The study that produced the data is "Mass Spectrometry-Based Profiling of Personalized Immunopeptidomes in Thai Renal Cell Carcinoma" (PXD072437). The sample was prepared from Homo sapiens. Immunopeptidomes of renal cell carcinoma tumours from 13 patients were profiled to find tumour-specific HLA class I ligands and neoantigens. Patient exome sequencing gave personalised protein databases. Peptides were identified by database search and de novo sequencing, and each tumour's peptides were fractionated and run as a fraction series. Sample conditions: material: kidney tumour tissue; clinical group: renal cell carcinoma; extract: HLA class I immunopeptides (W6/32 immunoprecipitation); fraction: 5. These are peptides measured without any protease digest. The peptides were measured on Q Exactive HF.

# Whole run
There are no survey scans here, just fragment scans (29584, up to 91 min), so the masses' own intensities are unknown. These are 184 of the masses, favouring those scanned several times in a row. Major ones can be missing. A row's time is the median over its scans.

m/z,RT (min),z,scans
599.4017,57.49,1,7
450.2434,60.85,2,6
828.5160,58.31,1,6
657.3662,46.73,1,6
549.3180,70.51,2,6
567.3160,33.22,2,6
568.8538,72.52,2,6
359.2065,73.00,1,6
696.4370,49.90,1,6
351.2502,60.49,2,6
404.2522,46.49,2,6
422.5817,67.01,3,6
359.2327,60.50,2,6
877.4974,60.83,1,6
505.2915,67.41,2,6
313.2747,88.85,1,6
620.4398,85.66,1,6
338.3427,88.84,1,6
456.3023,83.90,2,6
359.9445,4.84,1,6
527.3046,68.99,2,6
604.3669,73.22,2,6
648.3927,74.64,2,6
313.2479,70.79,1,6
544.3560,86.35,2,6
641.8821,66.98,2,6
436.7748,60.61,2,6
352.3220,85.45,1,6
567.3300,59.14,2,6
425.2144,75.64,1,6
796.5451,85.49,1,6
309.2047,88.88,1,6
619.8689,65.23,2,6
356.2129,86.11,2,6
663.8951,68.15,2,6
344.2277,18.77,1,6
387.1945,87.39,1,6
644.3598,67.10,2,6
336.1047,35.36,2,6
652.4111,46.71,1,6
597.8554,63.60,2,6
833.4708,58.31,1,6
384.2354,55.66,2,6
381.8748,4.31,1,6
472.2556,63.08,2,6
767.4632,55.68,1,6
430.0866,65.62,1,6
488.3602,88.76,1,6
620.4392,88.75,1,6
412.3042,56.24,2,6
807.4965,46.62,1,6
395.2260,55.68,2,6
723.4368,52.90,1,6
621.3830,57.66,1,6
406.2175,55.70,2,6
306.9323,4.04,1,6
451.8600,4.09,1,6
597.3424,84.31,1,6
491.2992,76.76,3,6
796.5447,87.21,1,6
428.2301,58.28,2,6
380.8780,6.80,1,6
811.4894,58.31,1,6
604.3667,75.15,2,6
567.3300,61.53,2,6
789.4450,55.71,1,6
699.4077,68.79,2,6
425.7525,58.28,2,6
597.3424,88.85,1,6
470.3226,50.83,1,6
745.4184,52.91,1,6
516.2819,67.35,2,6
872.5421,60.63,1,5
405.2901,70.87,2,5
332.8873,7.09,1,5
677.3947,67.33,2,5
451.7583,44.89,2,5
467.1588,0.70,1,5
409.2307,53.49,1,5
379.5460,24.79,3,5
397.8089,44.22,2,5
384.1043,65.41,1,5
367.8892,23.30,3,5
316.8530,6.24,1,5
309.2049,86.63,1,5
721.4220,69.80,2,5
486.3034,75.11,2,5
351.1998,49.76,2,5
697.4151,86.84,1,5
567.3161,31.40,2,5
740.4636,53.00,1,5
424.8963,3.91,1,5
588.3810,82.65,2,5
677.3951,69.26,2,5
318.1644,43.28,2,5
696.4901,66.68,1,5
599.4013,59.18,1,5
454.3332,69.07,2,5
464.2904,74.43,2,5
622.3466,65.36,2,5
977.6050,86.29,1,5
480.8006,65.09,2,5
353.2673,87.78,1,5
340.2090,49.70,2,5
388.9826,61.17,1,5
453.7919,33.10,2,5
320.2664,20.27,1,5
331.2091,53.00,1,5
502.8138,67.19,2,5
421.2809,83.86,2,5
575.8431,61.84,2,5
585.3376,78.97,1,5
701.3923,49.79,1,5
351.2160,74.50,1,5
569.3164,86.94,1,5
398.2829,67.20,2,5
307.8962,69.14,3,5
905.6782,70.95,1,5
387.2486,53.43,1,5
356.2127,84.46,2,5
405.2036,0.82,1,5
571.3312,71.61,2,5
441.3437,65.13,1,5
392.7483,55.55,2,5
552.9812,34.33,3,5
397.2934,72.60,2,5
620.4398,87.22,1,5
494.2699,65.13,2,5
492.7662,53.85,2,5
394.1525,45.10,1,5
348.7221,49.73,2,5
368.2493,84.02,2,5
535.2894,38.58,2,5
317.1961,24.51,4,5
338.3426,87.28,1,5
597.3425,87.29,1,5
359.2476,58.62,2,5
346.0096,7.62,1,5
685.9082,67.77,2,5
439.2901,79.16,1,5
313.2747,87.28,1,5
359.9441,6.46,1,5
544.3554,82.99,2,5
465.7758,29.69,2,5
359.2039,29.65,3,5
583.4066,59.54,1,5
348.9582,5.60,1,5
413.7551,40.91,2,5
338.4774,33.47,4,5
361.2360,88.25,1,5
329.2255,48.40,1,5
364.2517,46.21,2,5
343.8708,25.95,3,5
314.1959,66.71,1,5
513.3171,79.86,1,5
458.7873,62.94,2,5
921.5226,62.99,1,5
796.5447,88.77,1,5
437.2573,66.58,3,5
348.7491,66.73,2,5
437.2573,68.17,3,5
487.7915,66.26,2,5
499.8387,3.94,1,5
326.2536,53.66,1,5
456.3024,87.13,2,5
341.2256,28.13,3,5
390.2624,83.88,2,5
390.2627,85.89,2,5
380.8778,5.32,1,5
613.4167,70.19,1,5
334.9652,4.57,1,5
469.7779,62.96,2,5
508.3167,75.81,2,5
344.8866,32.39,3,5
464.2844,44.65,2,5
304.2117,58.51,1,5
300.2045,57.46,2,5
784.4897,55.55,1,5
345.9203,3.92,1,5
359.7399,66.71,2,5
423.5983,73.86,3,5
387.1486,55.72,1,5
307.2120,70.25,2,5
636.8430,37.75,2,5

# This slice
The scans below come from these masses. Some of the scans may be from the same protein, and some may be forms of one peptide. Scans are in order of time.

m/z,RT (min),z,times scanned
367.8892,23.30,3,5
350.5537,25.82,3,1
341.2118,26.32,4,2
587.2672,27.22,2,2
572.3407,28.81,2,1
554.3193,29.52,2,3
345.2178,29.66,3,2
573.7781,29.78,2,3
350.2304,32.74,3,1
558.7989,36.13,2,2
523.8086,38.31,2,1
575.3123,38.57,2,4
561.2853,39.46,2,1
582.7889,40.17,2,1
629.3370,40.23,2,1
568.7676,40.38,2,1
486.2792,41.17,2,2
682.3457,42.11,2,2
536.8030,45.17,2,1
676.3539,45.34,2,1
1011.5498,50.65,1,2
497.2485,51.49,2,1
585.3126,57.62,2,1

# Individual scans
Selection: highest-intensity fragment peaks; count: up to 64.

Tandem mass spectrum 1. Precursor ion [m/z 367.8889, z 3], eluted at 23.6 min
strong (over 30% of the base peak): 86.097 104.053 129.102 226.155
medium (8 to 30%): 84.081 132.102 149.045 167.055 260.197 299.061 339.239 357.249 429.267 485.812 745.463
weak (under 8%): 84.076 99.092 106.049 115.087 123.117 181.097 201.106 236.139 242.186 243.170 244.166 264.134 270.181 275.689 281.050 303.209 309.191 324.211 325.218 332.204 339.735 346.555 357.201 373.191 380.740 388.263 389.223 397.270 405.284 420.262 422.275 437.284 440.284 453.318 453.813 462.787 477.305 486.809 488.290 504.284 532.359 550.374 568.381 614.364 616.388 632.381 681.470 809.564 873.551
Ranked matches:
- MPKIKM(ox)PKI (confident)
Identified fragments: 132.10 is y1; 260.20 is y2; 357.25 is y3; 504.28 is y4; 632.38 is y5; 745.46 is y6; 873.55 is y7; 437.28 is y7++; 485.81 is y8++; 324.21 is y8+++; 357.20 is b3; 242.19 is y2-H2O; 243.17 is y2-NH3; 339.24 is y3-H2O; 440.28 is y4-CH4SO; 568.38 is y5-CH4SO; 681.47 is y6-CH4SO; 809.56 is y7-CH4SO; 405.28 is y7-CH4SO++; 453.81 is y8-CH4SO++; 477.31 is y8-NH3++; 201.11 is a2; 346.56 is p-CH4SO+++; 373.19 is int KM(ox)P; 389.22 is int IKM(ox); 84.08 is Imm-K-NH3; 86.10 is Imm-L/I; 104.05 is Imm-M

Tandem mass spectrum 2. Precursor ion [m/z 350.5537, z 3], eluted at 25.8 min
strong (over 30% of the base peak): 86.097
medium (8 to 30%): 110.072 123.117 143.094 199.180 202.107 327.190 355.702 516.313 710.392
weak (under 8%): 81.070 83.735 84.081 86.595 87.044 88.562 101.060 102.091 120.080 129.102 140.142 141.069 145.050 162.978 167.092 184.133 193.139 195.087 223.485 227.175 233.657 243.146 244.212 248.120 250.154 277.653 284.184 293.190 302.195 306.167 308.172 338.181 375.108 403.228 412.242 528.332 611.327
Ranked matches:
- LLIGHLERV (fairly confident)
Identified fragments: 403.23 is y3; 516.31 is y4; 327.19 is y5++; 710.39 is y6; 355.70 is y6++; 412.24 is y7++; 227.18 is b2; 199.18 is a2; 167.09 is int GH-CO; 195.09 is int GH; 308.17 is int IGH; 86.10 is Imm-L/I; 110.07 is Imm-H

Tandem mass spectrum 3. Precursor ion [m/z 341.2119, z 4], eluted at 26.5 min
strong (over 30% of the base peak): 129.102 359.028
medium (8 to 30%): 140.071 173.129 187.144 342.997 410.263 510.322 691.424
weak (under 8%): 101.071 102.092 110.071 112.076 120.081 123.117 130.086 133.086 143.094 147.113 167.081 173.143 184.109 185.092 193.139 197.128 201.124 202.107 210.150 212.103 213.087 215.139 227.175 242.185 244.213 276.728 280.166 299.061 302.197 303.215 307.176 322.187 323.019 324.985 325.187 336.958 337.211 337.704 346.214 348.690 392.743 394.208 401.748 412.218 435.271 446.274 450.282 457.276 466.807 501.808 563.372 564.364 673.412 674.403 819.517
Ranked matches:
- QTLSLKQLFRK (confident)
Identified fragments: 147.11 is y1; 303.22 is y2; 450.28 is y3; 563.37 is y4; 691.42 is y5; 346.21 is y5++; 819.52 is y6; 410.26 is y6++; 466.81 is y7++; 510.32 is y8++; 129.10 is y1-H2O; 130.09 is y1-NH3; 674.40 is y5-NH3; 337.70 is y5-NH3++; 401.75 is y6-NH3++; 501.81 is y8-NH3++; 212.10 is b2-H2O; 213.09 is b2-NH3; 325.19 is b3-H2O; 412.22 is b4-H2O; 101.07 is a1; 336.96 is p-NH3++++; 457.28 is int SLKQ; 120.08 is Imm-F; 337.21 is p-NH3++++ M+1

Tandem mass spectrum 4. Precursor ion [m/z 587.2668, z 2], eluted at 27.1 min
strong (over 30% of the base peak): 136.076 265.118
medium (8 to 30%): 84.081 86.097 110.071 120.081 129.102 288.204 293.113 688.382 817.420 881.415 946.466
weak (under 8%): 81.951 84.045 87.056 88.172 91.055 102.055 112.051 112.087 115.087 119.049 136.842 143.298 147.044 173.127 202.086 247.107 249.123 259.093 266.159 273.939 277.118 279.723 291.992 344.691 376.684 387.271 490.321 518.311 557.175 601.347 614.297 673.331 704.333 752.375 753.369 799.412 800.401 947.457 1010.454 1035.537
Ranked matches:
- YEESM(ox)MVRL (confident)
Identified fragments: 288.20 is y2; 387.27 is y3; 518.31 is y4; 752.38 is y6; 881.42 is y7; 1010.45 is y8; 293.11 is b2; 601.35 is y5-CH4SO; 688.38 is y6-CH4SO; 817.42 is y7-CH4SO; 946.47 is y8-CH4SO; 265.12 is a2; 259.09 is int EE; 84.05 is Imm-E-H2O; 86.10 is Imm-L/I; 102.06 is Imm-E; 112.09 is Imm-R-NH3; 136.08 is Imm-Y

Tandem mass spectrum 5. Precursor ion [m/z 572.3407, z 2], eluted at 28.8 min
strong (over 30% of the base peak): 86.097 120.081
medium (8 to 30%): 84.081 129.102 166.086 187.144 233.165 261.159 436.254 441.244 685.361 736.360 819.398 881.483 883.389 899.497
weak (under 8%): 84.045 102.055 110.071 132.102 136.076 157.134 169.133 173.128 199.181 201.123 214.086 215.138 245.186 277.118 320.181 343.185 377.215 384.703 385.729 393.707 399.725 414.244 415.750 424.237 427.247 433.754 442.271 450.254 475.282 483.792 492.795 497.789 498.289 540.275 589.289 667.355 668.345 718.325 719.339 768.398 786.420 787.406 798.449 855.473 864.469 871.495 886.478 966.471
Ranked matches:
- REKVGDITIL (confident)
Identified fragments: 132.10 is y1; 245.19 is y2; 414.24 is b3; 685.36 is b6; 343.19 is b6++; 798.45 is b7; 399.73 is b7++; 899.50 is b8; 450.25 is b8++; 667.36 is b6-H2O; 668.35 is b6-NH3; 881.48 is b8-H2O; 441.24 is b8-H2O++; 497.79 is b9-H2O++; 498.29 is b9-NH3++; 871.50 is a8; 84.05 is Imm-E-H2O; 84.08 is Imm-K-NH3; 86.10 is Imm-L/I; 102.06 is Imm-E

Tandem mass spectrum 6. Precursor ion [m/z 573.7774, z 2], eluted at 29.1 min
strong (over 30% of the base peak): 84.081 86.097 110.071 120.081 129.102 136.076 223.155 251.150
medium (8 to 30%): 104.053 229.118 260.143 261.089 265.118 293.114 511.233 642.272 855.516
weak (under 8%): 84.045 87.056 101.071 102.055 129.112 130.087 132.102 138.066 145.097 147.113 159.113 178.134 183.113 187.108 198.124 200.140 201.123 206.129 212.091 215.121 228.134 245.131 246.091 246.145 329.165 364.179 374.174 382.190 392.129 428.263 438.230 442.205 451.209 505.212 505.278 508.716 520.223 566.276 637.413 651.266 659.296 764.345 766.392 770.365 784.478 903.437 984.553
Ranked matches:
- HLMEMKMNL (confident)
Identified fragments: 132.10 is y1; 246.15 is y2; 505.28 is y4; 251.15 is b2; 382.19 is b3; 511.23 is b4; 642.27 is b5; 770.37 is b6; 451.21 is b7++; 228.13 is y2-H2O; 229.12 is y2-NH3; 364.18 is b3-H2O; 442.21 is b7-H2O++; 223.16 is a2; 245.13 is int LM; 246.09 is int MN; 260.14 is int MK; 261.09 is int ME; 374.17 is int LME; 392.13 is int MEM; 505.21 is int LMEM; 520.22 is int MEMK; 84.05 is Imm-E-H2O; 84.08 is Imm-K-NH3; 86.10 is Imm-L/I; 87.06 is Imm-N; 102.06 is Imm-E; 104.05 is Imm-M; 110.07 is Imm-H

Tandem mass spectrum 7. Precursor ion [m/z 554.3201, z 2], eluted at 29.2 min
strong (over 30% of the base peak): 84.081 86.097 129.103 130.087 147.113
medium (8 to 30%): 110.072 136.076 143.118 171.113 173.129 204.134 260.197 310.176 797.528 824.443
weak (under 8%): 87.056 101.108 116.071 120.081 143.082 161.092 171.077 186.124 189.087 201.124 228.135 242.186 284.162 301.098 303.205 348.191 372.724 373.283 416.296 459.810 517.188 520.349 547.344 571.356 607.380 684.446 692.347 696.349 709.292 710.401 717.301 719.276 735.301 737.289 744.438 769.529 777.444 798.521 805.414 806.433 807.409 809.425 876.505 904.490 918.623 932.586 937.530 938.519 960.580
Ranked matches:
- GILNYMIRK (confident)
Identified fragments: 147.11 is y1; 416.30 is y3; 547.34 is y4; 710.40 is y5; 824.44 is y6; 937.53 is y7; 171.11 is b2; 692.35 is b6; 805.41 is b7; 129.10 is y1-H2O; 130.09 is y1-NH3; 807.41 is y6-NH3; 143.12 is a2; 228.14 is int LN; 84.08 is Imm-K-NH3; 86.10 is Imm-L/I; 87.06 is Imm-N; 101.11 is Imm-K; 136.08 is Imm-Y

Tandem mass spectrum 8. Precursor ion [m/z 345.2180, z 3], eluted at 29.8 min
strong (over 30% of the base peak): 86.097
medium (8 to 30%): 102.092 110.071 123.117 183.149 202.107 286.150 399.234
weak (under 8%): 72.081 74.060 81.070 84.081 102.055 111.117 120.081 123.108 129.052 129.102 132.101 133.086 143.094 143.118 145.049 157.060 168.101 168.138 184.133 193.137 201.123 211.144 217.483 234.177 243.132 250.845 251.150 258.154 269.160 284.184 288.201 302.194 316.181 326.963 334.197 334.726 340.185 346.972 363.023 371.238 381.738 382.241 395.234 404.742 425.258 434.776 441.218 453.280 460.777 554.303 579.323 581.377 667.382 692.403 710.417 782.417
Ranked matches:
- LPLEKAIHI (confident)
Identified fragments: 132.10 is y1; 269.16 is y2; 382.24 is y3; 453.28 is y4; 710.42 is y6; 460.78 is y8++; 211.14 is b2; 251.15 is y2-H2O; 692.40 is y6-H2O; 183.15 is a2; 243.13 is int LE; 340.19 is int PLE; 84.08 is Imm-K-NH3; 86.10 is Imm-L/I; 102.06 is Imm-E; 110.07 is Imm-H

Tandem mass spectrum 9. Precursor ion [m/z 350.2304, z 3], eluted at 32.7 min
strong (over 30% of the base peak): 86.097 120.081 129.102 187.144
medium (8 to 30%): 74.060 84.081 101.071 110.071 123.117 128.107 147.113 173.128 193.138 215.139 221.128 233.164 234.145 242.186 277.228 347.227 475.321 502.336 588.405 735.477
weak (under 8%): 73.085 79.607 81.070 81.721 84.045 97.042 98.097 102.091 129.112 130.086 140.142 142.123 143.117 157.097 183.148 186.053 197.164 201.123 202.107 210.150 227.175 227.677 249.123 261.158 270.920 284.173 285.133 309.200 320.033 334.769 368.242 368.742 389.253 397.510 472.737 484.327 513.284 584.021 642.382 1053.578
Ranked matches:
- VTLFLKLSK (confident)
Identified fragments: 147.11 is y1; 74.06 is y1++; 234.15 is y2; 347.23 is y3; 475.32 is y4; 588.41 is y5; 735.48 is y6; 368.24 is y6++; 201.12 is b2; 129.10 is y1-H2O; 130.09 is y1-NH3; 173.13 is a2; 389.25 is int FLK; 502.34 is int LFLK; 84.08 is Imm-K-NH3; 86.10 is Imm-L/I; 120.08 is Imm-F

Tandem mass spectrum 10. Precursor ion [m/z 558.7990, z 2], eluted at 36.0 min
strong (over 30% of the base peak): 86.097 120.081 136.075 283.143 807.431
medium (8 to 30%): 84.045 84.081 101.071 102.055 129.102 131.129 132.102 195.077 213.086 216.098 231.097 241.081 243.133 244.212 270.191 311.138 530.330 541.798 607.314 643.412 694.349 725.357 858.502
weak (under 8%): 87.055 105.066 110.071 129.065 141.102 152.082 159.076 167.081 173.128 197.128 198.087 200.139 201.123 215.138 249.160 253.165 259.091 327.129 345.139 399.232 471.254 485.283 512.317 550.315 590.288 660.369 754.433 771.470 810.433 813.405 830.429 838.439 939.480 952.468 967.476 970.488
Ranked matches:
- EESQIRIEL (confident)
Identified fragments: 132.10 is y1; 530.33 is y4; 643.41 is y5; 771.47 is y6; 858.50 is y7; 259.09 is b2; 243.13 is y2-H2O; 512.32 is y4-H2O; 241.08 is b2-H2O; 725.36 is b6-H2O; 838.44 is b7-H2O; 967.48 is b8-H2O; 102.06 is a1; 231.10 is a2; 327.13 is int ESQ-H2O; 345.14 is int ESQ; 399.23 is int RIE; 485.28 is int SQIR; 84.05 is Imm-E-H2O; 86.10 is Imm-L/I; 101.07 is Imm-Q

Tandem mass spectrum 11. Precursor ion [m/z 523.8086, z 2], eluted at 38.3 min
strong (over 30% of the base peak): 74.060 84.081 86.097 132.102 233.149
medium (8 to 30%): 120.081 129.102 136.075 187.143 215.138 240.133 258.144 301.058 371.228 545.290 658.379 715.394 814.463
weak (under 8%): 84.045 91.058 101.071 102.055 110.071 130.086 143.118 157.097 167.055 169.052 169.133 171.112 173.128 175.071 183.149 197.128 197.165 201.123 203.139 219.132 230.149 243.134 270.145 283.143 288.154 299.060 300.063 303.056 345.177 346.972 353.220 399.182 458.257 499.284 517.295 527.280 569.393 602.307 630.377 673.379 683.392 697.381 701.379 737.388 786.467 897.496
Ranked matches:
- KESSIIGVTL (confident)
Identified fragments: 132.10 is y1; 233.15 is y2; 258.14 is b2; 345.18 is b3; 545.29 is b5; 658.38 is b6; 715.39 is b7; 814.46 is b8; 458.26 is b9++; 215.14 is y2-H2O; 371.23 is y4-H2O; 240.13 is b2-H2O; 527.28 is b5-H2O; 697.38 is b7-H2O; 897.50 is b9-H2O; 230.15 is a2; 517.30 is a5; 630.38 is a6; 786.47 is a8; 129.10 is int GV-CO; 143.12 is int IG-CO; 157.10 is int GV; 171.11 is int IG; 173.13 is int SI-CO; 175.07 is int SS; 201.12 is int SI; 270.15 is int SSI-H2O; 288.15 is int SSI; 74.06 is Imm-T; 84.05 is Imm-E-H2O; 84.08 is Imm-K-NH3; 86.10 is Imm-L/I; 102.06 is Imm-E

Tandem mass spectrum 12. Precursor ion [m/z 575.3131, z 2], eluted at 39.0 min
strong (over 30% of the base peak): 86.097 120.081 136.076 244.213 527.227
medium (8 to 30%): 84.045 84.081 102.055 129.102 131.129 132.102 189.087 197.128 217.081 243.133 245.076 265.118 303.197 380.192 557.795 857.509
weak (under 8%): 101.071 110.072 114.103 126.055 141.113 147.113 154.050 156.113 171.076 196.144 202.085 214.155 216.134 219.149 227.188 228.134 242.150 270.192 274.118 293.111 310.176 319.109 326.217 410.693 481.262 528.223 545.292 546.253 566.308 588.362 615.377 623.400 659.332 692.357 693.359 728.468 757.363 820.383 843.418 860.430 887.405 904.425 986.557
Ranked matches:
- YEELERVVL (confident)
Identified fragments: 132.10 is y1; 615.38 is y5; 728.47 is y6; 857.51 is y7; 986.56 is y8; 293.11 is b2; 820.38 is b6; 410.69 is b6++; 265.12 is a2; 566.31 is p-H2O++; 84.05 is Imm-E-H2O; 86.10 is Imm-L/I; 102.06 is Imm-E; 136.08 is Imm-Y

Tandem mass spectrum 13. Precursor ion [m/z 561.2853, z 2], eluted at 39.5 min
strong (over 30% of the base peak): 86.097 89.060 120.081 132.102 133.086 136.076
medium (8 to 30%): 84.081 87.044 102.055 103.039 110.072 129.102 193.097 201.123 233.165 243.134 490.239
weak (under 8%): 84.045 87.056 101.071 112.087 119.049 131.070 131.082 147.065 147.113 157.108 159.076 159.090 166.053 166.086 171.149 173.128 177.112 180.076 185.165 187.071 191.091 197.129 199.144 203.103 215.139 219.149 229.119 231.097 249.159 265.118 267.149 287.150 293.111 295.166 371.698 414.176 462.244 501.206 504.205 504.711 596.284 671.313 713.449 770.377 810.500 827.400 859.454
Ranked matches:
- FEHSLGVGYL (confident)
Identified fragments: 132.10 is y1; 295.17 is y2; 414.18 is b3; 501.21 is b4; 671.31 is b6; 770.38 is b7; 827.40 is b8; 596.28 is b5-H2O; 173.13 is int SL-CO; 201.12 is int SL; 84.05 is Imm-E-H2O; 86.10 is Imm-L/I; 102.06 is Imm-E; 110.07 is Imm-H; 120.08 is Imm-F; 136.08 is Imm-Y

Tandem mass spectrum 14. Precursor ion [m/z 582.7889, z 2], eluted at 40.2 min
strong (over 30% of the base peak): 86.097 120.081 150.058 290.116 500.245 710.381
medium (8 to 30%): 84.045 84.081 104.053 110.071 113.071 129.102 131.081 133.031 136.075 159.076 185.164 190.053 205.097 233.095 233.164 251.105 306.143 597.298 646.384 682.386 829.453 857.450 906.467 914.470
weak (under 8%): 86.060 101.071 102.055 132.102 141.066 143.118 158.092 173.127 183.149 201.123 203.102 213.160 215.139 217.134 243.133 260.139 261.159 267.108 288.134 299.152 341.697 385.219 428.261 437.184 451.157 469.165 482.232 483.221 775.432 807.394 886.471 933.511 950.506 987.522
Ranked matches:
- REVDPIFGTM (confident)
Identified fragments: 150.06 is y1; 251.11 is y2; 385.22 is b3; 500.25 is b4; 597.30 is b5; 299.15 is b5++; 710.38 is b6; 857.45 is b7; 914.47 is b8; 233.10 is y2-H2O; 290.12 is y3-H2O; 437.18 is y4-H2O; 482.23 is b4-H2O; 483.22 is b4-NH3; 682.39 is a6; 829.45 is a7; 886.47 is a8; 131.08 is int GT-CO; 141.07 is int GT-H2O; 159.08 is int GT; 205.10 is int FG; 233.16 is int IF-CO; 261.16 is int IF; 288.13 is int FGT-H2O; 306.14 is int FGT; 84.05 is Imm-E-H2O; 86.10 is Imm-L/I; 102.06 is Imm-E; 104.05 is Imm-M; 120.08 is Imm-F

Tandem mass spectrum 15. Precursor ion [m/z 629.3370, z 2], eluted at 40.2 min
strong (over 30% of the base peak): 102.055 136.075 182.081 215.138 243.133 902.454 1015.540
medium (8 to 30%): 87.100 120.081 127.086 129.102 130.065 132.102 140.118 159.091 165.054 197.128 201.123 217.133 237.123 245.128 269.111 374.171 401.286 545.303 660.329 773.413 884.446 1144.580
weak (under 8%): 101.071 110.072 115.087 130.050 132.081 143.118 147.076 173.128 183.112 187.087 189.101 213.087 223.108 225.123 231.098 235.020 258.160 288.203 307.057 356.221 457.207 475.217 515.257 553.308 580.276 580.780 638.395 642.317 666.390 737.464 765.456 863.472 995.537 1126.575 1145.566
Ranked matches:
- IEIELDRQEL (confident)
Identified fragments: 132.10 is y1; 545.30 is y4; 660.33 is y5; 773.41 is y6; 902.45 is y7; 1015.54 is y8; 1144.58 is y9; 243.13 is b2; 356.22 is b3; 1126.58 is b9; 642.32 is y5-H2O; 884.45 is y7-H2O; 225.12 is b2-H2O; 215.14 is a2; 101.07 is Imm-Q; 102.06 is Imm-E

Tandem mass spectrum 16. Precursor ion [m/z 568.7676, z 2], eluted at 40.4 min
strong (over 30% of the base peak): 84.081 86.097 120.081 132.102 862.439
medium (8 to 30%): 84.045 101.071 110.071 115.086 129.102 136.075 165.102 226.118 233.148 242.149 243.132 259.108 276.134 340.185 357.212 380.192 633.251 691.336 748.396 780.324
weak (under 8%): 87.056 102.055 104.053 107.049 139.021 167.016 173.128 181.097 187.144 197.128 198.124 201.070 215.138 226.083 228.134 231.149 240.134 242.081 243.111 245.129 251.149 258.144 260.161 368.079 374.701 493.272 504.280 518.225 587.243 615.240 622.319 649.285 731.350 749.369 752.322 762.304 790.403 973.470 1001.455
Ranked matches:
- KEEMDFPQL (confident)
Identified fragments: 132.10 is y1; 260.16 is y2; 357.21 is y3; 504.28 is y4; 258.14 is b2; 518.23 is b4; 633.25 is b5; 780.32 is b6; 242.15 is y2-H2O; 243.13 is y2-NH3; 340.19 is y3-NH3; 240.13 is b2-H2O; 615.24 is b5-H2O; 762.30 is b6-H2O; 752.32 is a6; 198.12 is int PQ-CO; 226.12 is int PQ; 245.13 is int FP; 84.05 is Imm-E-H2O; 84.08 is Imm-K-NH3; 86.10 is Imm-L/I; 101.07 is Imm-Q; 102.06 is Imm-E; 104.05 is Imm-M; 120.08 is Imm-F

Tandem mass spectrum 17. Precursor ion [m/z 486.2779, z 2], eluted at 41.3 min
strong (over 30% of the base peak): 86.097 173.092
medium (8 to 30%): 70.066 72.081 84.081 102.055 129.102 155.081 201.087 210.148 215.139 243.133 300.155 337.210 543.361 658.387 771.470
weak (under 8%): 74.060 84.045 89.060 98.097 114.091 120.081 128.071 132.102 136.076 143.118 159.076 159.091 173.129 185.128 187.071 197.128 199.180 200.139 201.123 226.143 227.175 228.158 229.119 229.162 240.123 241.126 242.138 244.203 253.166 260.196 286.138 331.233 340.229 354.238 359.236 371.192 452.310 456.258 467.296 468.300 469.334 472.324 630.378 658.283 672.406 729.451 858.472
Ranked matches:
- AELDALRAL (confident)
Identified fragments: 132.10 is y1; 359.24 is y3; 472.32 is y4; 543.36 is y5; 658.39 is y6; 771.47 is y7; 201.09 is b2; 114.09 is y1-H2O; 185.13 is y2-H2O; 173.09 is a2; 159.08 is int DA-CO; 187.07 is int DA; 201.12 is int LD-CO; 215.14 is int EL-CO; 229.12 is int LD; 243.13 is int EL; 300.16 is int LDA; 456.26 is int DALR; 84.05 is Imm-E-H2O; 86.10 is Imm-L/I; 102.06 is Imm-E

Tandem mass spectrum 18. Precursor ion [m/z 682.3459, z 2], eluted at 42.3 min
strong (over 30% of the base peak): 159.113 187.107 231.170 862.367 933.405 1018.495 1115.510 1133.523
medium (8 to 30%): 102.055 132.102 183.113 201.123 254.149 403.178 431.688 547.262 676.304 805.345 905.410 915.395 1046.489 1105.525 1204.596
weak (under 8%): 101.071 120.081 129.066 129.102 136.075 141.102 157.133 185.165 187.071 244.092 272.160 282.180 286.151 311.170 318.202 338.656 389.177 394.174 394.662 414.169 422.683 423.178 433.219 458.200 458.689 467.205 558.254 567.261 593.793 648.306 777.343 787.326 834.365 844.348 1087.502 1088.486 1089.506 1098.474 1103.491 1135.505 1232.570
Ranked matches:
- REFNEEGALSVL (confident)
Identified fragments: 132.10 is y1; 231.17 is y2; 318.20 is y3; 286.15 is b2; 433.22 is b3; 547.26 is b4; 676.30 is b5; 805.35 is b6; 403.18 is b6++; 862.37 is b7; 431.69 is b7++; 933.41 is b8; 467.21 is b8++; 1046.49 is b9; 1133.52 is b10; 567.26 is b10++; 394.17 is b6-H2O++; 394.66 is b6-NH3++; 422.68 is b7-H2O++; 423.18 is b7-NH3++; 915.40 is b8-H2O; 458.20 is b8-H2O++; 458.69 is b8-NH3++; 1115.51 is b10-H2O; 558.25 is b10-H2O++; 648.31 is a5; 905.41 is a8; 1018.50 is a9; 1105.53 is a10; 101.07 is int GA-CO; 129.07 is int GA; 159.11 is int SV-CO; 183.11 is int LS-H2O; 187.07 is int EG; 187.11 is int SV; 201.12 is int LS; 244.09 is int NE; 254.15 is int ALS-H2O; 272.16 is int ALS; 102.06 is Imm-E; 120.08 is Imm-F

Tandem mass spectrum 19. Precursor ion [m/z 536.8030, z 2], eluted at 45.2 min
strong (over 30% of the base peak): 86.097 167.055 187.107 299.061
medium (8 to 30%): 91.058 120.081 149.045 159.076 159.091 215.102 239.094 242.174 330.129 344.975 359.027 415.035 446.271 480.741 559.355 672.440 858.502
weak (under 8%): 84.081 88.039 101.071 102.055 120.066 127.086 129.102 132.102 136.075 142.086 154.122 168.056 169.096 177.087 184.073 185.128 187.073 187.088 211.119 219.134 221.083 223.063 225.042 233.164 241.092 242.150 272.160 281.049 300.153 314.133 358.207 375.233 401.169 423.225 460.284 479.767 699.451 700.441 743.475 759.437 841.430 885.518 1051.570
Ranked matches:
- DVDAILARTV (confident)
Identified fragments: 219.13 is y2; 375.23 is y3; 446.27 is y4; 559.36 is y5; 672.44 is y6; 743.48 is y7; 858.50 is y8; 215.10 is b2; 330.13 is b3; 401.17 is b4; 358.21 is y3-NH3; 88.04 is a1; 187.11 is a2; 300.15 is int DAI; 86.10 is Imm-L/I

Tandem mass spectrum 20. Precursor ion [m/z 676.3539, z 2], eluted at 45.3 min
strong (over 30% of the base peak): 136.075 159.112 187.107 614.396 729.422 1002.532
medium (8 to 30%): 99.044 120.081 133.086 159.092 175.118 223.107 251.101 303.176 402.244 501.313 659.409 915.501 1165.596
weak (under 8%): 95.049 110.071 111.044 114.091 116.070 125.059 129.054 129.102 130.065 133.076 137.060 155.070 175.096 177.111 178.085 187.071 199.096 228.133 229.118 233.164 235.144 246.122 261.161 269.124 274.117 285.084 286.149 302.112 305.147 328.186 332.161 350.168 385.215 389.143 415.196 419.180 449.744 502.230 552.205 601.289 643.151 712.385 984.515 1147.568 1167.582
Ranked matches:
- SVYSWDIVVQR (confident)
Identified fragments: 175.12 is y1; 303.18 is y2; 402.24 is y3; 501.31 is y4; 614.40 is y5; 729.42 is y6; 915.50 is y7; 1002.53 is y8; 1165.60 is y9; 187.11 is b2; 350.17 is b3; 286.15 is y2-NH3; 385.22 is y3-NH3; 449.74 is y7-NH3++; 984.52 is y8-H2O; 332.16 is b3-H2O; 159.11 is a2; 223.11 is int YS-CO; 228.13 is int VQ; 229.12 is int DI; 246.12 is int SW-CO; 251.10 is int YS; 274.12 is int SW; 302.11 is int WD; 328.19 is int DIV; 389.14 is int SWD; 415.20 is int WDI; 502.23 is int SWDI; 552.21 is int YSWD; 136.08 is Imm-Y; 159.09 is Imm-W

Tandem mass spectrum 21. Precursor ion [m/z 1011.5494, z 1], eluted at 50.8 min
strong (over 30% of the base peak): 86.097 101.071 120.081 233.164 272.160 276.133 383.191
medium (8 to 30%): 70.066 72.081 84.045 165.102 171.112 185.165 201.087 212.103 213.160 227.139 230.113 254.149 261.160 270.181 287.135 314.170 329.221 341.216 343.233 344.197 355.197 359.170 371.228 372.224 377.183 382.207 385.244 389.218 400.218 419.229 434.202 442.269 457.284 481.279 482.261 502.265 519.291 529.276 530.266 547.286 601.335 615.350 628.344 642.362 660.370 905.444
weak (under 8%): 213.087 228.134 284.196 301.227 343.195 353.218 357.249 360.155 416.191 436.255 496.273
Ranked matches:
- IFQTGLVAY (fairly confident)
Identified fragments: 261.16 is b2; 389.22 is b3; 547.29 is b5; 660.37 is b6; 529.28 is b5-H2O; 530.27 is b5-NH3; 642.36 is b6-H2O; 233.16 is a2; 519.29 is a5; 254.15 is int TGL-H2O; 270.18 is int GLV; 272.16 is int TGL; 284.20 is int LVA; 287.14 is int QTG; 341.22 is int GLVA; 359.17 is int FQT-H2O; 371.23 is int TGLV; 377.18 is int FQT; 400.22 is int QTGL; 434.20 is int FQTG; 72.08 is Imm-V; 84.05 is Imm-Q-NH3; 86.10 is Imm-L/I; 101.07 is Imm-Q; 120.08 is Imm-F

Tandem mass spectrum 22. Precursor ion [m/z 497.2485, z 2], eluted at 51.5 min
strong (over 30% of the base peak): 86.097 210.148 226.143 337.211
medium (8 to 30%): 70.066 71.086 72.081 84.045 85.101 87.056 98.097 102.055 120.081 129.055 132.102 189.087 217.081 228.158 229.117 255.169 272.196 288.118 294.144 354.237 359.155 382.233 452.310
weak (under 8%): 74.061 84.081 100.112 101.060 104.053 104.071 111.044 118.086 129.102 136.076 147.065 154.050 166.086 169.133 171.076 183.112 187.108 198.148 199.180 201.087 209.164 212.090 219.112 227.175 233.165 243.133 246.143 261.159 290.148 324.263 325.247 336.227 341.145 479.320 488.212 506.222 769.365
Ranked matches:
- SEAAFIENL (confident)
Identified fragments: 132.10 is y1; 246.14 is y2; 217.08 is b2; 288.12 is b3; 359.16 is b4; 506.22 is b5; 229.12 is y2-NH3; 341.15 is b4-H2O; 488.21 is b5-H2O; 189.09 is a2; 290.15 is int AAF; 84.05 is Imm-E-H2O; 86.10 is Imm-L/I; 87.06 is Imm-N; 102.06 is Imm-E; 120.08 is Imm-F

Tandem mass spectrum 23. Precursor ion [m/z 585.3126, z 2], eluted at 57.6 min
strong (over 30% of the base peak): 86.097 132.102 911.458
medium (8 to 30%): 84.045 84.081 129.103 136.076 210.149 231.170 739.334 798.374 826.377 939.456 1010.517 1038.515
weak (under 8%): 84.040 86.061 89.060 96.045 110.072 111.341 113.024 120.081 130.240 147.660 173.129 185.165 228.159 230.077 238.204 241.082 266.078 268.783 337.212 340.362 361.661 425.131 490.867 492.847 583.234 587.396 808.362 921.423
Ranked matches:
- (pyro)-QEDNLRSLVL (tentative)
- VTSAHDQSLVL (tentative)
Different peptides fit this precursor.
Identified fragments (top candidate): 132.10 is y1; 231.17 is y2; 587.40 is y5; 241.08 is b2; 583.23 is b5; 739.33 is b6; 826.38 is b7; 939.46 is b8; 1038.52 is b9; 361.66 is b6-NH3++; 808.36 is b7-H2O; 84.05 is a1; 798.37 is a7; 911.46 is a8; 230.08 is int DN; 86.10 is Imm-L/I

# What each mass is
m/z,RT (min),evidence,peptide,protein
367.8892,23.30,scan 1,MPKIKM(ox)PKI,AHNAK
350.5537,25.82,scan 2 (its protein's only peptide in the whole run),LLIGHLERV,NUP205 (rests on one peptide)
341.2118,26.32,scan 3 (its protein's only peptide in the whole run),QTLSLKQLFRK,SMC3 (rests on one peptide)
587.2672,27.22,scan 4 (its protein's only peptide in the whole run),YEESM(ox)MVRL,NGDN (rests on one peptide)
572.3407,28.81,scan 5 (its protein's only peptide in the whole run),REKVGDITIL,DHRS3 (rests on one peptide)
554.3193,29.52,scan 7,GILNYMIRK,ACO1
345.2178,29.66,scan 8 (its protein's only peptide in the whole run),LPLEKAIHI,TMEM17 (rests on one peptide)
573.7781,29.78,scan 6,HLMEMKMNL,ROCK2
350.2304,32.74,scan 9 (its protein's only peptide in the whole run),VTLFLKLSK,GRAMD1C (rests on one peptide)
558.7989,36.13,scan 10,EESQIRIEL,ROCK2
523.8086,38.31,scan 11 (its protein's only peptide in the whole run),KESSIIGVTL,CRYZ (rests on one peptide)
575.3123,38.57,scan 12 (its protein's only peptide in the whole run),YEELERVVL,KCNK3 (rests on one peptide)
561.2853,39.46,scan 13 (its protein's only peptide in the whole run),FEHSLGVGYL,SAMHD1 (rests on one peptide)
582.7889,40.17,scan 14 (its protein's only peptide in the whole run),REVDPIFGTM,SLC3A1 (rests on one peptide)
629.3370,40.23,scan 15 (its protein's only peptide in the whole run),IEIELDRQEL,ANKRD40 (rests on one peptide)
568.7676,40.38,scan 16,KEEMDFPQL,EIF3D
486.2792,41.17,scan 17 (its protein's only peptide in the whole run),AELDALRAL,FAM246A (or a close relative) (rests on one peptide)
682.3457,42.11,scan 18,REFNEEGALSVL,HNRNPR
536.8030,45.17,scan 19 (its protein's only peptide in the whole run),DVDAILARTV,LAMB2 (rests on one peptide)
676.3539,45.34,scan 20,SVYSWDIVVQR,EIF3D
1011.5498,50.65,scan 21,IFQTGLVAY,HNRNPR
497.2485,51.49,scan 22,SEAAFIENL,MYO1C
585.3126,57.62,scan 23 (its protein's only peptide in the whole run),(pyro)-QEDNLRSLVL (uncertain),"LTA4H, if the peptide is right (rests on one peptide)"

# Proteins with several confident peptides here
- Scans 6 and 10: 2 peptides of Rho-associated protein kinase 2 (ROCK2, O75116). These scans cover residues 833-841 and 1097-1105 of its 1388 residues.
- Scans 16 and 20: 2 peptides of Eukaryotic translation initiation factor 3 subunit D (EIF3D, O15371). These scans cover residues 171-179 and 261-271 of its 548 residues.
- Scans 18 and 21: 2 peptides of Heterogeneous nuclear ribonucleoprotein R (HNRNPR, O43390). These scans cover residues 49-57 and 69-80 of its 633 residues.